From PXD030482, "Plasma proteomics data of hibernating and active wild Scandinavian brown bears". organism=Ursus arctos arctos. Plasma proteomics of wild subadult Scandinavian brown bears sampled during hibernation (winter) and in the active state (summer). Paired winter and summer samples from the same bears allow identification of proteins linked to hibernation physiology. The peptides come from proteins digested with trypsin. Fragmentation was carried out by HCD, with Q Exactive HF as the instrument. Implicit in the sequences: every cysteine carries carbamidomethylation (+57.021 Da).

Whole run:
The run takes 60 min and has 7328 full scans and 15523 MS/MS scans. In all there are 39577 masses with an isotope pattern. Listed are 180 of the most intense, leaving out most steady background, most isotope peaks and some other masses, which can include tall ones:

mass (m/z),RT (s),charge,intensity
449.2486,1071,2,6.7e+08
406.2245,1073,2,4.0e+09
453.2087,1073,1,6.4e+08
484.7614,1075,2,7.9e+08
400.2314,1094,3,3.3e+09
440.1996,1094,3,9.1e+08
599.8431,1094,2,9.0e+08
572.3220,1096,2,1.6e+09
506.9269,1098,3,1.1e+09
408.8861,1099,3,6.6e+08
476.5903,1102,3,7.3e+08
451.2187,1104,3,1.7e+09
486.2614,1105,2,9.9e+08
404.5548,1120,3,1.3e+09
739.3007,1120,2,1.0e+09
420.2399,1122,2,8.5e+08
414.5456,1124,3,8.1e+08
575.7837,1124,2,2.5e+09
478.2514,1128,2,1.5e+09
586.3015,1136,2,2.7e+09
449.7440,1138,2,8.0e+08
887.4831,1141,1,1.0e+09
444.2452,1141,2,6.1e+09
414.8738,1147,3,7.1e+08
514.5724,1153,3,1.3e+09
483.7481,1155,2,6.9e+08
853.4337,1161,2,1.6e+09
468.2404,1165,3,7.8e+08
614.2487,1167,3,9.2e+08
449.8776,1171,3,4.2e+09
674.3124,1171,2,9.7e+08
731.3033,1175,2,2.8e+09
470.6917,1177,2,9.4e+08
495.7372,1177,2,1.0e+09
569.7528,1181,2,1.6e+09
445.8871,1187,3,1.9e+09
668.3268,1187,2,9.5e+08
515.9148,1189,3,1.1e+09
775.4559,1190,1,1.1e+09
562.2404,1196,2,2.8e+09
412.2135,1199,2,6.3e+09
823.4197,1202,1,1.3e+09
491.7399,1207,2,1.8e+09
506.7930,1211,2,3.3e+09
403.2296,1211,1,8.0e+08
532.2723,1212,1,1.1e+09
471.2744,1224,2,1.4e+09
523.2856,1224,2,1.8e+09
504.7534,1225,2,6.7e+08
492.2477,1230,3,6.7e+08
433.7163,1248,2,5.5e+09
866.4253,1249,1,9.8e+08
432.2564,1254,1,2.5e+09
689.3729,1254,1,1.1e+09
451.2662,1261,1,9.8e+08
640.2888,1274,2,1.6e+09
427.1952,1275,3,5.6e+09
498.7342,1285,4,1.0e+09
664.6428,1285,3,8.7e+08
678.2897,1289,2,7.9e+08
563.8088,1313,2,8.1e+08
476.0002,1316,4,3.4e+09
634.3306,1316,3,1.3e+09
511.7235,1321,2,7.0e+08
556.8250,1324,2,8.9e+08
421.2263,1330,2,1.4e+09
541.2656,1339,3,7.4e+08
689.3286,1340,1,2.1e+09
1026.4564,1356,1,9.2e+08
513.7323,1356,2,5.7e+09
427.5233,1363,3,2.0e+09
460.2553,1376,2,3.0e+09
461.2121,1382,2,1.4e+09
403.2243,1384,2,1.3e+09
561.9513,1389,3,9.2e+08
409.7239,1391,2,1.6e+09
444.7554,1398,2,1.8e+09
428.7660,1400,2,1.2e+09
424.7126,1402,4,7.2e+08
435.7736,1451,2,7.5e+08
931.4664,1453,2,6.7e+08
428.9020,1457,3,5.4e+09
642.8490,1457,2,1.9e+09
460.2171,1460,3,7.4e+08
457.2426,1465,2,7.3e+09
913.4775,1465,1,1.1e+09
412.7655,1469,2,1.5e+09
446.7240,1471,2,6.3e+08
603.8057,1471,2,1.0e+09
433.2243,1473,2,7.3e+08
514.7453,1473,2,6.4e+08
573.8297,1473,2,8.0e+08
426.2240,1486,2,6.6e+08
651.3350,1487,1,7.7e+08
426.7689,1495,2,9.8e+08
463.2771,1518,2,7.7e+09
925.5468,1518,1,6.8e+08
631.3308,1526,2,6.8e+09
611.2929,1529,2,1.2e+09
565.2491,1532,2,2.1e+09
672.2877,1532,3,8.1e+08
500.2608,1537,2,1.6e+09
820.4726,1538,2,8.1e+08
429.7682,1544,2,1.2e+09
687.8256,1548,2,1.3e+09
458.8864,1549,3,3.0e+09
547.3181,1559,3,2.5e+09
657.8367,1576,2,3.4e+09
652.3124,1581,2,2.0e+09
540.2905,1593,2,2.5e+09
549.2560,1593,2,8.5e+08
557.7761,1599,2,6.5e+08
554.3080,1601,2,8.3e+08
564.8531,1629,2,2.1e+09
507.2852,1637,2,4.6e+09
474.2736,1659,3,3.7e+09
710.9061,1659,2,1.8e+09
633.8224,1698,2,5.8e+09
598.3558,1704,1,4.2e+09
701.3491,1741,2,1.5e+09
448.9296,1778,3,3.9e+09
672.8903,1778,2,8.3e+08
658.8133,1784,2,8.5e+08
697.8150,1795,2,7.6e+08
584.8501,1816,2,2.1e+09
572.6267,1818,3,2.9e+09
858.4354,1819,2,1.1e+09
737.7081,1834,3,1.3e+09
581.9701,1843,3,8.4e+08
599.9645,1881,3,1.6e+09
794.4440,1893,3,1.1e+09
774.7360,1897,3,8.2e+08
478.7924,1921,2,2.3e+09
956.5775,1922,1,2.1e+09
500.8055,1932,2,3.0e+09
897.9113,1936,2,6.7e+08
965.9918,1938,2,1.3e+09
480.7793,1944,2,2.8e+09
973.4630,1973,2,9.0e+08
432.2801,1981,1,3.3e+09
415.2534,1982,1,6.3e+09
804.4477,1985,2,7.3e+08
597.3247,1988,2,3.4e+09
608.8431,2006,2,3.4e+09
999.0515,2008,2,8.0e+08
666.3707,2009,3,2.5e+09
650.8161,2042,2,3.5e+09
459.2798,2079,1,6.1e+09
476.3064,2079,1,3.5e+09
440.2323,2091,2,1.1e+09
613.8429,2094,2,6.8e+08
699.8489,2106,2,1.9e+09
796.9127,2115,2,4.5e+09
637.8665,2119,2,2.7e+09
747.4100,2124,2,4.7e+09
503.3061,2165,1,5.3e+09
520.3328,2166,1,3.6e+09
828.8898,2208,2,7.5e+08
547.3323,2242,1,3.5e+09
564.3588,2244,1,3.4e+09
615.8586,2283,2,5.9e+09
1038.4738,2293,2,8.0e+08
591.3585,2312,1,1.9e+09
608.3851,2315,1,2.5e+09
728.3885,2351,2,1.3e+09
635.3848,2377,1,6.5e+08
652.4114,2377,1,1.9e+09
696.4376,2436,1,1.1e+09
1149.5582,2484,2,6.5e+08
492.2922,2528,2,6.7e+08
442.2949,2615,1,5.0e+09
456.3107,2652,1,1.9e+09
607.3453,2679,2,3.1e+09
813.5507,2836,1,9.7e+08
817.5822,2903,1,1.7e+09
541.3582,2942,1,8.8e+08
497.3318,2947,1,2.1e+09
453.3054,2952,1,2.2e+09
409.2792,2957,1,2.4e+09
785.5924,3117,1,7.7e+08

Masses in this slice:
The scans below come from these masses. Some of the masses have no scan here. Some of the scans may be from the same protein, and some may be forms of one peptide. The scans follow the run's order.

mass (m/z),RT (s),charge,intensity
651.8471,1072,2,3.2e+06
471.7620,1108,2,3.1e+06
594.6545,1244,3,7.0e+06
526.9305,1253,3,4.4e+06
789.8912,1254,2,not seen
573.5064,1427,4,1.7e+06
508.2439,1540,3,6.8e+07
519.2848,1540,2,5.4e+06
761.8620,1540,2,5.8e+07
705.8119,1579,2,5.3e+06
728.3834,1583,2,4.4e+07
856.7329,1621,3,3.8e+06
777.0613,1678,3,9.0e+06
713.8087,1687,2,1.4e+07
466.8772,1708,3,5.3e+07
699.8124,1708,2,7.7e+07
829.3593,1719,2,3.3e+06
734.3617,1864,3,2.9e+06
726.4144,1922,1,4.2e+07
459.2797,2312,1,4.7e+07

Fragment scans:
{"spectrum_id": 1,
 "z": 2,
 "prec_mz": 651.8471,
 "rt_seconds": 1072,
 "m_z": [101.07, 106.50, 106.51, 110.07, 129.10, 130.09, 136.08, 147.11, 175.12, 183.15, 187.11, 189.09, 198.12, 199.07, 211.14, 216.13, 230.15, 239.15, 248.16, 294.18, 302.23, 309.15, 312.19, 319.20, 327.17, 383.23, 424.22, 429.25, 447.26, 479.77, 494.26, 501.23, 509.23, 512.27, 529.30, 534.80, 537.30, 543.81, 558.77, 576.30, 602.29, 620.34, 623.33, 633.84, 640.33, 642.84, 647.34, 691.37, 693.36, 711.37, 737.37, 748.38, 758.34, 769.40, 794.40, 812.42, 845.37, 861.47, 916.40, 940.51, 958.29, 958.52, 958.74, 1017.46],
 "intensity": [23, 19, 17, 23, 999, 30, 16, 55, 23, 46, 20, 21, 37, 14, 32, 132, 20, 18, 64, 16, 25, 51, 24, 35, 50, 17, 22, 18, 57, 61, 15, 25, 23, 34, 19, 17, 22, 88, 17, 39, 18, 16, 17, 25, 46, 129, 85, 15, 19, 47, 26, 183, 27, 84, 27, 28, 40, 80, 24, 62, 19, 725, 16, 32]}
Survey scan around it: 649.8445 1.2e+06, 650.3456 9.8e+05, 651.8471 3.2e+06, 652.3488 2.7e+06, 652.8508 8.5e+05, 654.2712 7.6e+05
Fragment matches: y1 +K at 147.11, y2 +T at 248.16, y3 +A at 319.20, y4 +Q at 447.26, y5 +E at 576.30, y6 +A at 647.34, y7 +T at 748.38, y8 +L at 861.47, y9 +P at 958.52, y9++ at 479.77, y10++ +K at 543.81, y1-H2O at 129.10, y1-NH3 at 130.09, y2-H2O at 230.15, y4-H2O at 429.25, y9-H2O at 940.51, y10-H2O++ at 534.80, b2-H2O at 199.07, b3-H2O at 327.17, b4-H2O at 424.22, b5-H2O at 537.30, a2 at 189.09, p-H2O++ at 642.84, int. PL-CO at 183.15, int. SK-H2O at 198.12, int. PL at 211.14, int. SK at 216.13, int. PLT-H2O at 294.18, int. PLT at 312.19, int. PLTA at 383.23, int. PLTAE at 512.27, int. PLTAEQ at 640.33, Q immonium at 101.07
Candidate: ESKPLTAEQATK
Posterior probability: 0.99
Source protein: Fibronectin (FN1, A0A452SY29, Ursus maritimus)
Apparently also in the isolation window: VSVTASGHTCQR (2+), giving y1 at 175.12, b2 at 187.11, y6 at 758.34, y7 at 845.37, y8 at 916.40, y9 at 1017.46

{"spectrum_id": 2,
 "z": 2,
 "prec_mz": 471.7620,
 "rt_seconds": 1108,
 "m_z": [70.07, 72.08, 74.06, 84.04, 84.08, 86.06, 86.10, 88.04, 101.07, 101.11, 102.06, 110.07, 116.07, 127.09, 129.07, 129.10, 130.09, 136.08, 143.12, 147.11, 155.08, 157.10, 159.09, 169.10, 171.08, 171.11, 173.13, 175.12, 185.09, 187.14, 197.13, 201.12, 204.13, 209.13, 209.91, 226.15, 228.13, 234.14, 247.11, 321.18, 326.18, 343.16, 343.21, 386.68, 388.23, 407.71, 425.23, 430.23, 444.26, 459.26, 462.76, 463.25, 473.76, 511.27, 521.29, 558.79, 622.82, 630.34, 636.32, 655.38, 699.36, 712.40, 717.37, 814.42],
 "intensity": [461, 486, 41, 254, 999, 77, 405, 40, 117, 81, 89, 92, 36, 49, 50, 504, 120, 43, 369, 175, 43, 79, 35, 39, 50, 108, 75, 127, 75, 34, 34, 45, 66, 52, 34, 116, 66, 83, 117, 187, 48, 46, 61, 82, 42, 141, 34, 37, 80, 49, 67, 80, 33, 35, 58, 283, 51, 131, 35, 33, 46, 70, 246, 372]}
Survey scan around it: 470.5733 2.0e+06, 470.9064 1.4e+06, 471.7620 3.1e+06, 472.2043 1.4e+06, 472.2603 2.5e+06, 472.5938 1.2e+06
Fragment matches: y1 +R at 175.12, y3 +PA at 343.21, y4 +T at 444.26, y5 +W at 630.34, y6 +S at 717.37, y7 +P at 814.42, y7++ at 407.71, b2 +KP at 226.15, y3-NH3 at 326.18, y6-H2O at 699.36, b2-NH3 at 209.13, a1 at 101.11, p-H2O++ at 462.76, p-NH3++ at 463.25, P immonium at 70.07, T immonium at 74.06, K-NH3 immonium at 84.08, W immonium at 159.09
Candidate: KPSWTPAR
Posterior probability: 0.99
Source protein: Ig-like domain-containing protein (A0A452R730, Ursus americanus)

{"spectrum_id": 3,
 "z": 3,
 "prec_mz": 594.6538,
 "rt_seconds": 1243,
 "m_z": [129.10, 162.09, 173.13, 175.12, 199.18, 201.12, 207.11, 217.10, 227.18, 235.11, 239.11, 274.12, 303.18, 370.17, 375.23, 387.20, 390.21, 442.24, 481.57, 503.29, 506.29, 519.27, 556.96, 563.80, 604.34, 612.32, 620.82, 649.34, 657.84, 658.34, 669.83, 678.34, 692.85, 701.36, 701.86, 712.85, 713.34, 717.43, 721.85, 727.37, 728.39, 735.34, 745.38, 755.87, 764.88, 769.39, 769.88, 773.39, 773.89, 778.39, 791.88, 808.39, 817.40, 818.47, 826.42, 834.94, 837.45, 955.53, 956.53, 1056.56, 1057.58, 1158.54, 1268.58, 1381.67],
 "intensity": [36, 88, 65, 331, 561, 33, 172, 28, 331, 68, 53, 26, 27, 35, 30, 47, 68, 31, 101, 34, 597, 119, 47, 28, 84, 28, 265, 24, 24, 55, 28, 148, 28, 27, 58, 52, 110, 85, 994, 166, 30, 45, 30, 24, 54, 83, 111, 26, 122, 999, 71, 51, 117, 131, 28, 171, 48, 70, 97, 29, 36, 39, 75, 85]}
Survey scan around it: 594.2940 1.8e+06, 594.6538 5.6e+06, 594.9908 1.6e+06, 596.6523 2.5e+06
Fragment matches: y1 +R at 175.12, y3 +PD at 387.20, y7 at 727.37, y8++ +R at 442.24, y9++ +K at 506.29, y10++ +D at 563.80, y11++ +N at 620.82, y12++ +D at 678.34, y13++ +S at 721.85, y13+++ at 481.57, y14++ +I at 778.39, y14+++ at 519.27, y15++ +L at 834.94, y15+++ at 556.96, b2 +LL at 227.18, y3-NH3 at 370.17, y13-H2O++ at 712.85, y13-NH3++ at 713.34, y14-H2O++ at 769.39, y14-NH3++ at 769.88, y15-NH3++ at 826.42, a2 at 199.18, int. IS-CO at 173.13, int. IS at 201.12
Candidate: LLISDNDKRPSGVPDR
Posterior probability: 0.75

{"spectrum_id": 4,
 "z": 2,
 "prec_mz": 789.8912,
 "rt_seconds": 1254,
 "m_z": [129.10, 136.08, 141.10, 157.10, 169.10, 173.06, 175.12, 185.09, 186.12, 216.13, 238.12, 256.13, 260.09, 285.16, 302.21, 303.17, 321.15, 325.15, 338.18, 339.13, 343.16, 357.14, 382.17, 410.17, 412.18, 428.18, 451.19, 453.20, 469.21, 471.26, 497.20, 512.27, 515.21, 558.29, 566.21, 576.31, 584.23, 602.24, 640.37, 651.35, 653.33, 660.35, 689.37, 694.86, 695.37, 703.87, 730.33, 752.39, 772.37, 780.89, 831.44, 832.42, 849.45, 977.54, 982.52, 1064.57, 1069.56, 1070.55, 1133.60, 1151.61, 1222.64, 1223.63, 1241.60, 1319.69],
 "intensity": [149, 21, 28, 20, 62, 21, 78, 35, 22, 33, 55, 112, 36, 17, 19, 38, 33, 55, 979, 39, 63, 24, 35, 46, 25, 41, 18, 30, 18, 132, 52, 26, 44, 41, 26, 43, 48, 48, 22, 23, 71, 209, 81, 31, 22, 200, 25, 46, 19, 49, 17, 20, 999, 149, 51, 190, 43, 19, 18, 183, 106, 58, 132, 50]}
Fragment matches: y1 +R at 175.12, y2 +Y at 338.18, y5 +SID at 653.33, y6 +V at 752.39, y7 +P at 849.45, y8 +K at 977.54, y9 +S at 1064.57, y10 +S at 1151.61, y10++ at 576.31, y11 +A at 1222.64, y12 +P at 1319.69, y12++ at 660.35, y13++ +S at 703.87, b2 +GD at 173.06, b3 +S at 260.09, b4 +P at 357.14, b5 +A at 428.18, b6 +S at 515.21, b7 +S at 602.24, b8 +K at 730.33, b13 at 1241.60, y2-NH3 at 321.15, y7-H2O at 831.44, y7-NH3 at 832.42, y10-H2O at 1133.60, y12-H2O++ at 651.35, y13-H2O++ at 694.86, b4-H2O at 339.13, b5-H2O at 410.17, b6-H2O at 497.20, b7-H2O at 584.23, p-H2O++ at 780.89, int. PA-CO at 141.10, int. SP-CO at 157.10, int. PA at 169.10, int. SP at 185.09, int. SK at 216.13, int. SPA-H2O at 238.12, int. SPA at 256.13, int. SSK-H2O at 285.16, int. SSK at 303.17, int. SPAS at 343.16, int. PASSK at 471.26, int. PVSID at 512.27, Y immonium at 136.08
Candidate: GDSPASSKPVSIDYR
Posterior probability: 0.99
Source protein: Fibronectin (FN1, A0A452SY29, Ursus maritimus)

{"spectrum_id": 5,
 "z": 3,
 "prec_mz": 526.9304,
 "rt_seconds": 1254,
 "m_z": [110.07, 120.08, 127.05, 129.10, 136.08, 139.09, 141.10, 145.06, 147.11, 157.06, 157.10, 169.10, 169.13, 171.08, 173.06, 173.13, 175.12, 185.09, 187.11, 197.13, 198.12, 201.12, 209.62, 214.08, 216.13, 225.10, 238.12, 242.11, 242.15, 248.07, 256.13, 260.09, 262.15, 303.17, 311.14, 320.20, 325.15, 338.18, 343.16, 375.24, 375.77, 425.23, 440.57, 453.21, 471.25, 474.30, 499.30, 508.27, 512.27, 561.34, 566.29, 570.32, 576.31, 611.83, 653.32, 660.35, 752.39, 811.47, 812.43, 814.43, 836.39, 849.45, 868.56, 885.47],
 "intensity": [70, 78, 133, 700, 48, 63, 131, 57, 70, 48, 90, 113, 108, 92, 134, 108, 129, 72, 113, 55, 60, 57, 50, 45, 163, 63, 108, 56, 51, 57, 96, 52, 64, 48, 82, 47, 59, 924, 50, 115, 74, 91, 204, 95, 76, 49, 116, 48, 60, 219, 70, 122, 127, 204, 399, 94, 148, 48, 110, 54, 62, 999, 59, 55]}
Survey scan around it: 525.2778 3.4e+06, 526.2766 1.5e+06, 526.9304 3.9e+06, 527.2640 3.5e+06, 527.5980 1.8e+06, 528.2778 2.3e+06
The same neutral mass as scan 4, at another charge and at about the same time. The peaks in common include that scan's b3, y1, y2, y5, y6, y7, y10++ and y12++.
Fragment matches: y1 +R at 175.12, y2 +Y at 338.18, y3 +D at 453.21, y4 +I at 566.29, y5 +S at 653.32, y6 +V at 752.39, y7 +P at 849.45, y7++ at 425.23, y10++ +SSK at 576.31, y11++ +A at 611.83, y12++ +P at 660.35, y12+++ at 440.57, b2 +GD at 173.06, b3 +S at 260.09, a2 at 145.06, int. PA-CO at 141.10, int. SP-CO at 157.10, int. PA at 169.10, int. PV-CO at 169.13, int. SI-CO at 173.13, int. SP at 185.09, int. VS at 187.11, int. PV at 197.13, int. SK-H2O at 198.12, int. SI at 201.12, int. SK at 216.13, int. SPA-H2O at 238.12, int. SPA at 256.13, int. SSK at 303.17, int. SPAS at 343.16, int. PVSID at 512.27, Y immonium at 136.08
Candidate: GDSPASSKPVSIDYR
Posterior probability: 0.99
Source protein: Fibronectin (FN1, A0A452SY29, Ursus maritimus)

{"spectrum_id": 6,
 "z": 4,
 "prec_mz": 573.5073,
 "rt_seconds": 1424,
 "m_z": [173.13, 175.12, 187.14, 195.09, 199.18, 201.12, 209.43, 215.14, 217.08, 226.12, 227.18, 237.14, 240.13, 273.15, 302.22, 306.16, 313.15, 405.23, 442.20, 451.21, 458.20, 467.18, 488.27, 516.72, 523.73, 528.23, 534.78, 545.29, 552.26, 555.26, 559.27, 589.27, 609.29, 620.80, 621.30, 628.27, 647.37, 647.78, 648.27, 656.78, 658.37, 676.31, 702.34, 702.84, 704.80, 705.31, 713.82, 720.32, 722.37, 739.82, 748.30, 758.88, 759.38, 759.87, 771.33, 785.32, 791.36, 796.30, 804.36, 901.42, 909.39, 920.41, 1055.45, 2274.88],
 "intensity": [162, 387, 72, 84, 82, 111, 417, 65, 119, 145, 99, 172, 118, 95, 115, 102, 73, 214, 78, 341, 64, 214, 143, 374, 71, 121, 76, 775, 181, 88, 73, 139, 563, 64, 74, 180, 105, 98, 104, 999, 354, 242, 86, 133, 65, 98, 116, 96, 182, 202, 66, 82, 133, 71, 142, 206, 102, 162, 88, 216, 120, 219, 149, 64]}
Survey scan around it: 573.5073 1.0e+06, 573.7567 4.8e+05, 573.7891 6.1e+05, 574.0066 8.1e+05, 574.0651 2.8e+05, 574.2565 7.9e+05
Fragment matches: y1 +R at 175.12, y2 +M at 306.16, y3 +V at 405.23, y4 +M(+15.99) at 552.26, y5 +G at 609.29, y6 +L at 722.37, b6 at 748.30, b9 +LGH at 1055.45, b9++ at 528.23, b11++ +AE at 628.27, b12++ +G at 656.78, b13++ +P at 705.31, b14++ +C at 785.32, y4-CH4SO at 488.27, y5-CH4SO at 545.29, y6-CH4SO at 658.37, b2-H2O at 240.13, b12-H2O++ at 647.78, b12-NH3++ at 648.27
Candidate: KEDSCQLGHAEGPCLGM(+15.99)VMR
Posterior probability: 0.99
Source protein: Protein AMBP (LOC103678663, A0A384DH26, Ursus maritimus)

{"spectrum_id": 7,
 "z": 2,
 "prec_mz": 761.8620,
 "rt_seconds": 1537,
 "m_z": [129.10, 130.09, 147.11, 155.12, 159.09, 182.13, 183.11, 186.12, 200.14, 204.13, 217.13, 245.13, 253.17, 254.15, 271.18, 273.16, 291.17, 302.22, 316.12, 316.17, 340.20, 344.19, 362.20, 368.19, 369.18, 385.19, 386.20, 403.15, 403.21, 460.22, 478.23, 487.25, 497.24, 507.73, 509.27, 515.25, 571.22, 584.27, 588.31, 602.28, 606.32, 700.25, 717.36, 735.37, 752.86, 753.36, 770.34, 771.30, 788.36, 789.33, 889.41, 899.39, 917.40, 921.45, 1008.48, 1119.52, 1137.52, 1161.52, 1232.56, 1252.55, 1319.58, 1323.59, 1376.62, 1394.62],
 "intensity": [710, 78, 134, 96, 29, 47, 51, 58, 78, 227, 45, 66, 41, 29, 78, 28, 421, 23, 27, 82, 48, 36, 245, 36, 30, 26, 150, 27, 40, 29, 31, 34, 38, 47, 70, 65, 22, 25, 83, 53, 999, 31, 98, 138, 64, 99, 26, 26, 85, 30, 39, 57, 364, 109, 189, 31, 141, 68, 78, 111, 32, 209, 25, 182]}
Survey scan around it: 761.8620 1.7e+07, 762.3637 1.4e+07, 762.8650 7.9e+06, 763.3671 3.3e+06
Fragment matches: y1 +K at 147.11, y2 +G at 204.13, y3 +S at 291.17, y4 +A at 362.20, y5 +F at 509.27, y6 +P at 606.32, y7 +E at 735.37, y7++ at 368.19, y8 +W at 921.45, y9 +S at 1008.48, y10 +E at 1137.52, y11 +D at 1252.55, y12 +A at 1323.59, y13 +A at 1394.62, b2 +KA at 200.14, b3 +A at 271.18, b4 +D at 386.20, b5 +E at 515.25, b6 +S at 602.28, b7 +W at 788.36, b8 +E at 917.40, b9++ +P at 507.73, b10 +F at 1161.52, b11 +A at 1232.56, b12 +S at 1319.58, b13 +G at 1376.62, y1-H2O at 129.10, y1-NH3 at 130.09, y2-H2O at 186.12, y3-H2O at 273.16, y4-H2O at 344.19, y6-H2O at 588.31, y7-H2O at 717.36, y10-H2O at 1119.52, b2-H2O at 182.13, b2-NH3 at 183.11, b3-H2O at 253.17, b3-NH3 at 254.15, b4-NH3 at 369.18, b5-H2O at 497.24, b6-H2O at 584.27, b7-H2O at 770.34, b8-H2O at 899.39, a5 at 487.25, a8 at 889.41, p-H2O++ at 752.86, p-NH3++ at 753.36, int. PF-CO at 217.13, int. PF at 245.13, int. PFA at 316.17, int. PFASG at 460.22, W immonium at 159.09
Candidate: KAADESWEPFASGK
Posterior probability: 0.99
Source protein: Transthyretin (TTR, A0A384C416, Ursus maritimus)

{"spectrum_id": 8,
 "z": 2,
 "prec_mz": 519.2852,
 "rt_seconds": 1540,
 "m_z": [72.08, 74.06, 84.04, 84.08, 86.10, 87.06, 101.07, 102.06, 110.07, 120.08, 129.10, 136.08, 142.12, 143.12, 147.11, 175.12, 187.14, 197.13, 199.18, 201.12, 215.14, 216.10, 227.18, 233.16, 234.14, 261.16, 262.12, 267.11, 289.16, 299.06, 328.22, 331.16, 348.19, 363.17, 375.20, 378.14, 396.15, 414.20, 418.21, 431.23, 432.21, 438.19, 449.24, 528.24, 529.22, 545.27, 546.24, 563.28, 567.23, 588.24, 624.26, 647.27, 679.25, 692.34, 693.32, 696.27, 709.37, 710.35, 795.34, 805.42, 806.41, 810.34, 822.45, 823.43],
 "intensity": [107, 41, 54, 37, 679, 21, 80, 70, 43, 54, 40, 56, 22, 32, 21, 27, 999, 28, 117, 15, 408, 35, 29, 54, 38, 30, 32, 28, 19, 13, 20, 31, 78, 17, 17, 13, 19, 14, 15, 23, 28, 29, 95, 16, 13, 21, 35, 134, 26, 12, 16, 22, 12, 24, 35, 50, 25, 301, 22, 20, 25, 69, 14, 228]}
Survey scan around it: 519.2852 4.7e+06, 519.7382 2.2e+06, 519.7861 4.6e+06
Fragment matches: y1 +K at 147.11, y2 +S at 234.14, y3 +N at 348.19, y4 +T at 449.24, y5 +N at 563.28, y6 +F at 710.35, y7 +I at 823.43, b2 +TL at 215.14, b3 +I at 328.22, y1-H2O at 129.10, y3-NH3 at 331.16, y4-H2O at 431.23, y4-NH3 at 432.21, y5-H2O at 545.27, y6-H2O at 692.34, y6-NH3 at 693.32, y7-H2O at 805.42, y7-NH3 at 806.41, b2-H2O at 197.13, a1 at 74.06, a2 at 187.14, int. LI-CO at 199.18, int. NT at 216.10, int. LI at 227.18, int. IF-CO at 233.16, int. IF at 261.16, int. FN at 262.12, int. FNT at 363.17, int. IFN at 375.20, K-NH3 immonium at 84.08, L/I immonium at 86.10, N immonium at 87.06, F immonium at 120.08
Candidate: TLIFNTNSK
Posterior probability: 0.99
Source protein: Ig-like domain-containing protein (A0A452R730, Ursus americanus)

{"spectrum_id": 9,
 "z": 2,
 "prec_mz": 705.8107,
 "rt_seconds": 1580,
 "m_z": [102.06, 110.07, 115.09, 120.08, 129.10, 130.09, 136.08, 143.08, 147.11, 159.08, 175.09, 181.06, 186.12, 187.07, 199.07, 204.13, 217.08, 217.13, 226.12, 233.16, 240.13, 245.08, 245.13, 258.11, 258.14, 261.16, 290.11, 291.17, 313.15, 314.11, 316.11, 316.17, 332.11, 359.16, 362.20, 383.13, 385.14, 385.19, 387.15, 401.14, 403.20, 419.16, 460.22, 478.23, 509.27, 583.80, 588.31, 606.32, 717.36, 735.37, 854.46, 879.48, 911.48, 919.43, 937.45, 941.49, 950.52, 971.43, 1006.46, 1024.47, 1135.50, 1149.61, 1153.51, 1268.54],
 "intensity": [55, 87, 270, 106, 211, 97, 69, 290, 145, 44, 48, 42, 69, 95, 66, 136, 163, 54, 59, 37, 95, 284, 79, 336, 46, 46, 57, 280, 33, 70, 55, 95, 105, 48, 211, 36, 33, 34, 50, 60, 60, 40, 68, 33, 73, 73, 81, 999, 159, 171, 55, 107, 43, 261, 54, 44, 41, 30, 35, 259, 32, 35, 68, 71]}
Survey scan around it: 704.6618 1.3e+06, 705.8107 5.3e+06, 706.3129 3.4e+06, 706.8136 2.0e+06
Against scan 7, the neutral mass is about 112.10 Da lighter. Shared peaks include scan 7's y1, y2, y3, y4, y5, y6 and y7.
Fragment matches: y1 +K at 147.11, y2 +G at 204.13, y3 +S at 291.17, y4 +A at 362.20, y5 +F at 509.27, y6 +P at 606.32, y7 +E at 735.37, y8 +W(+15.99) at 937.45, y9 +S at 1024.47, y10 +E at 1153.51, y11 +D at 1268.54, b2 +AA at 143.08, b3 +D at 258.11, b4 +E at 387.15, y1-H2O at 129.10, y1-NH3 at 130.09, y2-H2O at 186.12, y6-H2O at 588.31, y7-H2O at 717.36, y8-H2O at 919.43, y8-H2O++ at 460.22, y9-H2O at 1006.46, y10-H2O at 1135.50, a2 at 115.09, a4 at 359.16, int. AS at 159.08, int. AD at 187.07, int. ES-H2O at 199.07, int. ES at 217.08, int. PF-CO at 217.13, int. DE at 245.08, int. PF at 245.13, int. SW(+15.99) at 290.11, int. ADE at 316.11, int. PFA at 316.17, int. DES at 332.11, int. ESW(+15.99)-H2O at 401.14, int. PFAS at 403.20, int. ESW(+15.99) at 419.16, E immonium at 102.06, F immonium at 120.08
Candidate: AADESW(+15.99)EPFASGK
Posterior probability: 0.90
Source protein: Transthyretin (TTR, A0A384C416, Ursus maritimus)

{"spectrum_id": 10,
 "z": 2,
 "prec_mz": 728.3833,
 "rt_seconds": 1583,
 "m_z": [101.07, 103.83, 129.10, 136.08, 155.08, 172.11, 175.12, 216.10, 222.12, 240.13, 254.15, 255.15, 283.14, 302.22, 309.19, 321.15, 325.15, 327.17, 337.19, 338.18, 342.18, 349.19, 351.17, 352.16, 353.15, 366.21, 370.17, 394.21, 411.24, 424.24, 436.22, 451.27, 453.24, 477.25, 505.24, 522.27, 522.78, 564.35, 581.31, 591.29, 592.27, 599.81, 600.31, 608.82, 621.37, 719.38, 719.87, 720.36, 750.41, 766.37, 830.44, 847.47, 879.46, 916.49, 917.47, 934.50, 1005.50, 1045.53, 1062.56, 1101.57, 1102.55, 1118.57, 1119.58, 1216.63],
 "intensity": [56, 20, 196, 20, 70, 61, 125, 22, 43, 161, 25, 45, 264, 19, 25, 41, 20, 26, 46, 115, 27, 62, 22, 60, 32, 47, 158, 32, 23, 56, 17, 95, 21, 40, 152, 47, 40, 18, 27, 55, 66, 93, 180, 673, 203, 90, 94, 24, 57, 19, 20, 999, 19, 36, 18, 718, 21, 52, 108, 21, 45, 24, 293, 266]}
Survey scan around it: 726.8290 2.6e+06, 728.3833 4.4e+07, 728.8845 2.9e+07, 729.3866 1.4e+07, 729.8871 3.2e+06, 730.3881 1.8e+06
Fragment matches: y1 +R at 175.12, y2 +Y at 338.18, y3 +I at 451.27, y4 +L at 564.35, y5 +G at 621.37, y6 +E at 750.41, y7 +P at 847.47, y7++ at 424.24, y8 +S at 934.50, y9 +Q at 1062.56, y10 +G at 1119.58, y11 +P at 1216.63, y11++ at 608.82, b2 +(-17.03)-QK at 240.13, b3 +P at 337.19, b4 +G at 394.21, b5 +Q at 522.27, b10 at 1005.50, b11 +I at 1118.57, y2-NH3 at 321.15, y7-NH3 at 830.44, y8-H2O at 916.49, y8-NH3 at 917.47, y9-NH3 at 1045.53, y9-H2O++ at 522.78, y10-NH3 at 1102.55, y11-H2O++ at 599.81, y11-NH3++ at 600.31, b2-H2O at 222.12, b5-NH3 at 505.24, b6-H2O at 591.29, b6-NH3 at 592.27, a3 at 309.19, a4 at 366.21, p-H2O++ at 719.38, p-NH3++ at 719.87, int. PG at 155.08, int. QS at 216.10, int. PGQ at 283.14, int. PGQS at 370.17, int. KPGQ at 411.24, Q immonium at 101.07, Y immonium at 136.08
Candidate: (-17.03)-QKPGQSPEGLIYR
Posterior probability: 0.99
Source protein: Ig-like domain-containing protein (A0A452TSB7, Ursus maritimus)

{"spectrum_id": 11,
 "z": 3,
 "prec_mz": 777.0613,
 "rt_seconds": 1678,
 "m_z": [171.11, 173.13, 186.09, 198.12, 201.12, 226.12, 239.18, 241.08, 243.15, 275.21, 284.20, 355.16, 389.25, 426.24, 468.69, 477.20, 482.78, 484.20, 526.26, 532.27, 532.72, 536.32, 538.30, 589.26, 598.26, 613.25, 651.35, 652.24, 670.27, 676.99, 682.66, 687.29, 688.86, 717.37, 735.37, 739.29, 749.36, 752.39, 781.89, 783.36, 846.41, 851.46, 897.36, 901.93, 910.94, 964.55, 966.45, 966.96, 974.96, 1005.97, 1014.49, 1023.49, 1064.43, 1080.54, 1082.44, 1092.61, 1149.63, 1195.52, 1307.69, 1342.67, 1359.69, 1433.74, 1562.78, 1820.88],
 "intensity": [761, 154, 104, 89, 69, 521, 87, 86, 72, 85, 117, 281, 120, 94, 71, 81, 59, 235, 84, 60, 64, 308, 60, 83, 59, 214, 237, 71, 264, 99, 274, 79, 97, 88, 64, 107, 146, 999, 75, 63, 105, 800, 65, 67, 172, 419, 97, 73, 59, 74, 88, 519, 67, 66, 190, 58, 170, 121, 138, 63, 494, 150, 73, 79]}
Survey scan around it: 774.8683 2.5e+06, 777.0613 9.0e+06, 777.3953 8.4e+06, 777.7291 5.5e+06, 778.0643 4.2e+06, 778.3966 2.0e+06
Fragment matches: y2 +KK at 275.21, y3 +N at 389.25, y4 +F at 536.32, y5 +D at 651.35, y6 +T at 752.39, y7 +V at 851.46, y7++ at 426.24, y8 +L at 964.55, y8++ at 482.78, y9 +Q at 1092.61, y10 +G at 1149.63, y12 +GT at 1307.69, y13++ +S(-18.01) at 688.86, y14 +G at 1433.74, y14++ at 717.37, y15 +E at 1562.78, y15++ at 781.89, y16++ +E at 846.41, y17 +E at 1820.88, y17++ at 910.94, y18++ +Q at 974.96, y19++ +P at 1023.49, y19+++ at 682.66, b2 +AV at 171.11, b3 +L at 284.20, y6-NH3 at 735.37, y13-NH3 at 1359.69, y17-H2O++ at 901.93, y18-NH3++ at 966.45, y19-H2O++ at 1014.49, int. VT-CO at 173.13, int. GQ at 186.09, int. PQ-CO at 198.12, int. VT at 201.12, int. PQ at 226.12, int. NK at 243.15, int. PQE at 355.16, int. PQEE at 484.20, int. PQEEE at 613.25, int. PQEEEG at 670.27
Candidate: AVLPQEEEGS(-18.01)GTGQLVTDFNKK
Posterior probability: 0.85
Source protein: Protein AMBP (LOC103678663, A0A384DH26, Ursus maritimus)

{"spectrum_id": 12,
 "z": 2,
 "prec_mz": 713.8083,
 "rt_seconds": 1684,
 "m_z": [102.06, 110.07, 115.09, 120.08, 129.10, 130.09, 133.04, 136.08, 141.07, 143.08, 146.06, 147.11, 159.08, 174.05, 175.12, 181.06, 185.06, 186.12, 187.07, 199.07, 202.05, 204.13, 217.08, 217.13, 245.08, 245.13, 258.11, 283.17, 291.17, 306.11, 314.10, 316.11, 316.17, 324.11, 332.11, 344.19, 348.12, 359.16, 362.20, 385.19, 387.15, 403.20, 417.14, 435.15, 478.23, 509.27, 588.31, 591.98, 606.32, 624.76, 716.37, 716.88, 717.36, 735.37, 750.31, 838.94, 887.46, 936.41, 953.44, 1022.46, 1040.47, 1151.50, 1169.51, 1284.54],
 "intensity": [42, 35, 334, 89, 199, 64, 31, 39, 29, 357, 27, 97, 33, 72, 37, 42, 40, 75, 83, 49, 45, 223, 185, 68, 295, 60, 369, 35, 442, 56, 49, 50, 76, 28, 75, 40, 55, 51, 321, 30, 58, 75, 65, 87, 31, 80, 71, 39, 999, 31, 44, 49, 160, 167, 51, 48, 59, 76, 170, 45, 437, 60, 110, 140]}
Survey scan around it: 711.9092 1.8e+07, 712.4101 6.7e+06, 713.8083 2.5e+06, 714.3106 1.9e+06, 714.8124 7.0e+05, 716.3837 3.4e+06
Against scan 9, this peptide measures about 16.00 Da heavier. The peaks in common include scan 9's b4, y1, y2, y3, y4, y5, y6 and y7. Moved by the same mass: that scan's y8 to 953.44, y9 to 1040.47, y10 to 1169.51, y11 to 1284.54.
Fragment matches: y1 +K at 147.11, y2 +G at 204.13, y3 +S at 291.17, y4 +A at 362.20, y5 +F at 509.27, y6 +P at 606.32, y7 +E at 735.37, y8 +W(+31.99) at 953.44, y9 +S at 1040.47, y10 +E at 1169.51, y11 +D at 1284.54, b2 +AA at 143.08, b3 +D at 258.11, b4 +E at 387.15, y1-H2O at 129.10, y1-NH3 at 130.09, y2-H2O at 186.12, y4-H2O at 344.19, y6-H2O at 588.31, y7-H2O at 717.36, y8-NH3 at 936.41, y9-H2O at 1022.46, y10-H2O at 1151.50, a2 at 115.09, a4 at 359.16, int. AS-H2O at 141.07, int. AS at 159.08, int. AD at 187.07, int. ES-H2O at 199.07, int. ES at 217.08, int. DE at 245.08, int. SW(+31.99) at 306.11, int. DES-H2O at 314.10, int. ADE at 316.11, int. PFA at 316.17, int. DES at 332.11, int. W(+31.99)E at 348.12, int. PFAS at 403.20, int. ESW(+31.99)-H2O at 417.14, int. ESW(+31.99) at 435.15, E immonium at 102.06, F immonium at 120.08
Candidate: AADESW(+31.99)EPFASGK
Posterior probability: 0.90
Source protein: Transthyretin (TTR, A0A384C416, Ursus maritimus)

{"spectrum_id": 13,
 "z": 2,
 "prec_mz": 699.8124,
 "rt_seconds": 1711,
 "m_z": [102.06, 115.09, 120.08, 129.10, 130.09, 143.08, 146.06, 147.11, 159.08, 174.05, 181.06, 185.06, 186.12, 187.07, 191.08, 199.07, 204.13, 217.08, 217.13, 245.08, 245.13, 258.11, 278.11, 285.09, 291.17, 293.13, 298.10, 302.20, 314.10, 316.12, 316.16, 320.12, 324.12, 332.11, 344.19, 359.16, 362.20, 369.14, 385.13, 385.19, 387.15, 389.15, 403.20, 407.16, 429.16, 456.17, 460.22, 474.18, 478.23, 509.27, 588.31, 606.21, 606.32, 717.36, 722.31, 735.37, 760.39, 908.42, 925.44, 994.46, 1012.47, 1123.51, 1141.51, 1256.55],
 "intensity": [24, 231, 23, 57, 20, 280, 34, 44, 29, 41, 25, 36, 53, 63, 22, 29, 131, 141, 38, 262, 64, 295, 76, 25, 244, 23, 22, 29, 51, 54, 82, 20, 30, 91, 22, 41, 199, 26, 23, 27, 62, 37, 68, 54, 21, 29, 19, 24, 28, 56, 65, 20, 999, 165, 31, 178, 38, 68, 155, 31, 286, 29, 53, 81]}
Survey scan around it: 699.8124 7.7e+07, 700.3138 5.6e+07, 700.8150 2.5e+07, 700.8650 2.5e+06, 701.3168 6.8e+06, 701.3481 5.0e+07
Compared with scan 9, this peptide measures about 12.00 Da lighter. Recurring here: scan 9's b4, y1, y2, y3, y4, y5, y6 and y7. Shifted by that mass: that scan's y8 to 925.44, y9 to 1012.47, y10 to 1141.51, y11 to 1256.55.
Fragment matches: y1 +K at 147.11, y2 +G at 204.13, y3 +S at 291.17, y4 +A at 362.20, y5 +F at 509.27, y6 +P at 606.32, y7 +E at 735.37, y8 +W(+3.99) at 925.44, y9 +S at 1012.47, y10 +E at 1141.51, y11 +D at 1256.55, b2 +AA at 143.08, b3 +D at 258.11, b4 +E at 387.15, b5 +S at 474.18, y1-H2O at 129.10, y1-NH3 at 130.09, y2-H2O at 186.12, y4-H2O at 344.19, y6-H2O at 588.31, y7-H2O at 717.36, y8-NH3 at 908.42, y9-H2O at 994.46, y10-H2O at 1123.51, b4-H2O at 369.14, b5-H2O at 456.17, a2 at 115.09, a4 at 359.16, int. AS at 159.08, int. AD at 187.07, int. ES-H2O at 199.07, int. ES at 217.08, int. DE at 245.08, int. SW(+3.99) at 278.11, int. DES-H2O at 314.10, int. PFA at 316.16, int. W(+3.99)E at 320.12, int. DES at 332.11, int. ESW(+3.99)-H2O at 389.15, int. PFAS at 403.20, int. ESW(+3.99) at 407.16, int. PFASG at 460.22, E immonium at 102.06, F immonium at 120.08
Candidate: AADESW(+3.99)EPFASGK
Posterior probability: 0.90
Source protein: Transthyretin (TTR, A0A384C416, Ursus maritimus)

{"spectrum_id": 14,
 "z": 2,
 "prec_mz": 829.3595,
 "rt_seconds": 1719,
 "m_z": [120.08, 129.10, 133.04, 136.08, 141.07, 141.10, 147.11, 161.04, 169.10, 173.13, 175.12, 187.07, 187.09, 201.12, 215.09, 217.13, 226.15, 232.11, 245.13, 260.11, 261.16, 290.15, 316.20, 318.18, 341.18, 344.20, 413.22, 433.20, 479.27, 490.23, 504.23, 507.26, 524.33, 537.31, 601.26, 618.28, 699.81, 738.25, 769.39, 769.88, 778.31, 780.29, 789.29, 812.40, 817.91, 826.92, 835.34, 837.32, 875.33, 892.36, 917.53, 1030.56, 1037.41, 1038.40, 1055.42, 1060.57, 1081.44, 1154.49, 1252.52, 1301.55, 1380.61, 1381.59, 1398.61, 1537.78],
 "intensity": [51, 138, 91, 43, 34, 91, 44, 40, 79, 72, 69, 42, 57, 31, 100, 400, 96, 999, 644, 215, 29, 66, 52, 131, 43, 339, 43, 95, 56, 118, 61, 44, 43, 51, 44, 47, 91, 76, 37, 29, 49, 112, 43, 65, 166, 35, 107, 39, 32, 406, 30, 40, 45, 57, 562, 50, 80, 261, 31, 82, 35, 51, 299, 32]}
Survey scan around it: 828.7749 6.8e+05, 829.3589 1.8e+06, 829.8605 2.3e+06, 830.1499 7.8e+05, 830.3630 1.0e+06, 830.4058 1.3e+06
Fragment matches: y1 +K at 147.11, y2 +N at 261.16, y3 +G at 318.18, y4 +N(+0.98) at 433.20, y5 +G at 490.23, y6 +Q at 618.28, y7 +C at 778.31, y8 +G at 835.34, y9 +G at 892.36, y10 +Y at 1055.42, y11 +V at 1154.49, y12 +F at 1301.55, y13 +P at 1398.61, y13++ at 699.81, b2 +CV at 260.11, b4 +PF at 504.23, y1-H2O at 129.10, y6-NH3 at 601.26, y9-NH3 at 875.33, y10-NH3 at 1038.40, y13-NH3 at 1381.59, a1 at 133.04, a2 at 232.11, int. PF-CO at 217.13, int. PF at 245.13, int. VPF at 344.20, int. PFVY at 507.26, F immonium at 120.08, Y immonium at 136.08
Candidate: CVPFVYGGCQGN(+0.98)GNK
Posterior probability: 0.99
Source protein: Protein AMBP (LOC103678663, A0A384DH26, Ursus maritimus)

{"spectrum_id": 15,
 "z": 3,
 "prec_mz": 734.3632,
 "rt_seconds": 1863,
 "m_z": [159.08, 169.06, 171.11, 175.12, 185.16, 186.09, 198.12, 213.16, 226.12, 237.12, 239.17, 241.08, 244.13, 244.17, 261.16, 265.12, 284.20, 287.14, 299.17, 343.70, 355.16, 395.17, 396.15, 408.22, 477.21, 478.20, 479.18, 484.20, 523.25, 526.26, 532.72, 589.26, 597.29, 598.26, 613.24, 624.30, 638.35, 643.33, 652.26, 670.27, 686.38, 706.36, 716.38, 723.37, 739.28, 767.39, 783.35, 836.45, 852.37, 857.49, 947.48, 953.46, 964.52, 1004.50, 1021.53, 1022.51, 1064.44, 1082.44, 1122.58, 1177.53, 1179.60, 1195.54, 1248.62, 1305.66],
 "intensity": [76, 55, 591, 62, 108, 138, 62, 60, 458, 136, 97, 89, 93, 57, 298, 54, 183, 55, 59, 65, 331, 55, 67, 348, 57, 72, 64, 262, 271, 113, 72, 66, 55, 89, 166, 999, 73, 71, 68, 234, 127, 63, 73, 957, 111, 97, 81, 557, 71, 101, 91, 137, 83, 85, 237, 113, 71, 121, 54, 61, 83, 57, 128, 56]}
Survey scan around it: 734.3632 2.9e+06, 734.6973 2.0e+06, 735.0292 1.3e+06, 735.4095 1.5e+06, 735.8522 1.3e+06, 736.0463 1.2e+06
Against scan 11, this peptide measures about 128.09 Da lighter. Recurring here: scan 11's b2 and b3. Moved by the same mass: that scan's y3 to 261.16 (y2 here), y4 to 408.22 (y3 here), y5 to 523.25 (y4 here), y6 to 624.30 (y5 here), y7 to 723.37 (y6 here).
Fragment matches: y2 +NK at 261.16, y3 +F at 408.22, y4 +D at 523.25, y5 +T at 624.30, y6 +V at 723.37, y7 +L at 836.45, y8 +Q at 964.52, y9 +G at 1021.53, y10 +T at 1122.58, y11 +G at 1179.60, y12 +S(-18.01) at 1248.62, b2 +AV at 171.11, b3 +L at 284.20, b6 +PQE at 638.35, b7 +E at 767.39, b9 +EG at 953.46, y2-NH3 at 244.13, y8-NH3 at 947.48, y9-NH3 at 1004.50, int. GT at 159.08, int. VL-CO at 185.16, int. GQ at 186.09, int. PQ-CO at 198.12, int. VL at 213.16, int. PQ at 226.12, int. TGQ at 287.14, int. GQL at 299.17, int. PQE at 355.16, int. TDFN at 478.20, int. PQEEEG at 670.27
Candidate: AVLPQEEEGS(-18.01)GTGQLVTDFNK
Posterior probability: 0.85
Source protein: Protein AMBP (LOC103678663, A0A384DH26, Ursus maritimus)

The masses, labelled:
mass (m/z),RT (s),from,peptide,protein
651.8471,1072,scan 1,ESKPLTAEQATK,FN1
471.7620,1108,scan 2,KPSWTPAR,Ig-like domain-containing protein (A0A452R730)
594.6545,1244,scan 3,LLISDNDKRPSGVPDR (uncertain),-
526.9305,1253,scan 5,GDSPASSKPVSIDYR,FN1
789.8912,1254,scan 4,GDSPASSKPVSIDYR,FN1
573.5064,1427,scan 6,KEDSCQLGHAEGPCLGM(+15.99)VMR,Protein AMBP (A0A384DH26)
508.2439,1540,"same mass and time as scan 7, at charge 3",KAADESWEPFASGK,TTR
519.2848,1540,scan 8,TLIFNTNSK,Ig-like domain-containing protein (A0A452R730)
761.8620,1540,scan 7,KAADESWEPFASGK,TTR
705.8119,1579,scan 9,AADESW(+15.99)EPFASGK,TTR
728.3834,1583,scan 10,(-17.03)-QKPGQSPEGLIYR,Ig-like domain-containing protein (A0A452TSB7)
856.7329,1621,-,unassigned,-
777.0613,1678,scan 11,AVLPQEEEGS(-18.01)GTGQLVTDFNKK,Protein AMBP (A0A384DH26)
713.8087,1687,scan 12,AADESW(+31.99)EPFASGK,TTR
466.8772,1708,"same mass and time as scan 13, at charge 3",AADESW(+3.99)EPFASGK,TTR
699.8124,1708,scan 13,AADESW(+3.99)EPFASGK,TTR
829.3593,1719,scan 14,CVPFVYGGCQGN(+0.98)GNK,Protein AMBP (A0A384DH26)
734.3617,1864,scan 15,AVLPQEEEGS(-18.01)GTGQLVTDFNK,Protein AMBP (A0A384DH26)
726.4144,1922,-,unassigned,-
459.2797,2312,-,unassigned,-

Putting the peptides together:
- Scans 1, 4 and 5: 2 peptides of Fibronectin (FN1, A0A452SY29, Ursus maritimus). These scans cover residues 985-996 and 1616-1630 of its 2476 residues.
- Scans 2 and 8: 2 peptides of Ig-like domain-containing protein (A0A452R730, Ursus americanus). These scans cover residues 48-63 of its 104 residues.
- Scans 6, 11, 14 and 15: 4 peptides of Protein AMBP (LOC103678663, A0A384DH26, Ursus maritimus). These scans cover residues 206-246 and 312-326 of its 352 residues.
- Scans 7, 9, 12 and 13: 2 peptides of Transthyretin (TTR, A0A384C416, Ursus maritimus). These scans cover residues 55-68 of its 147 residues.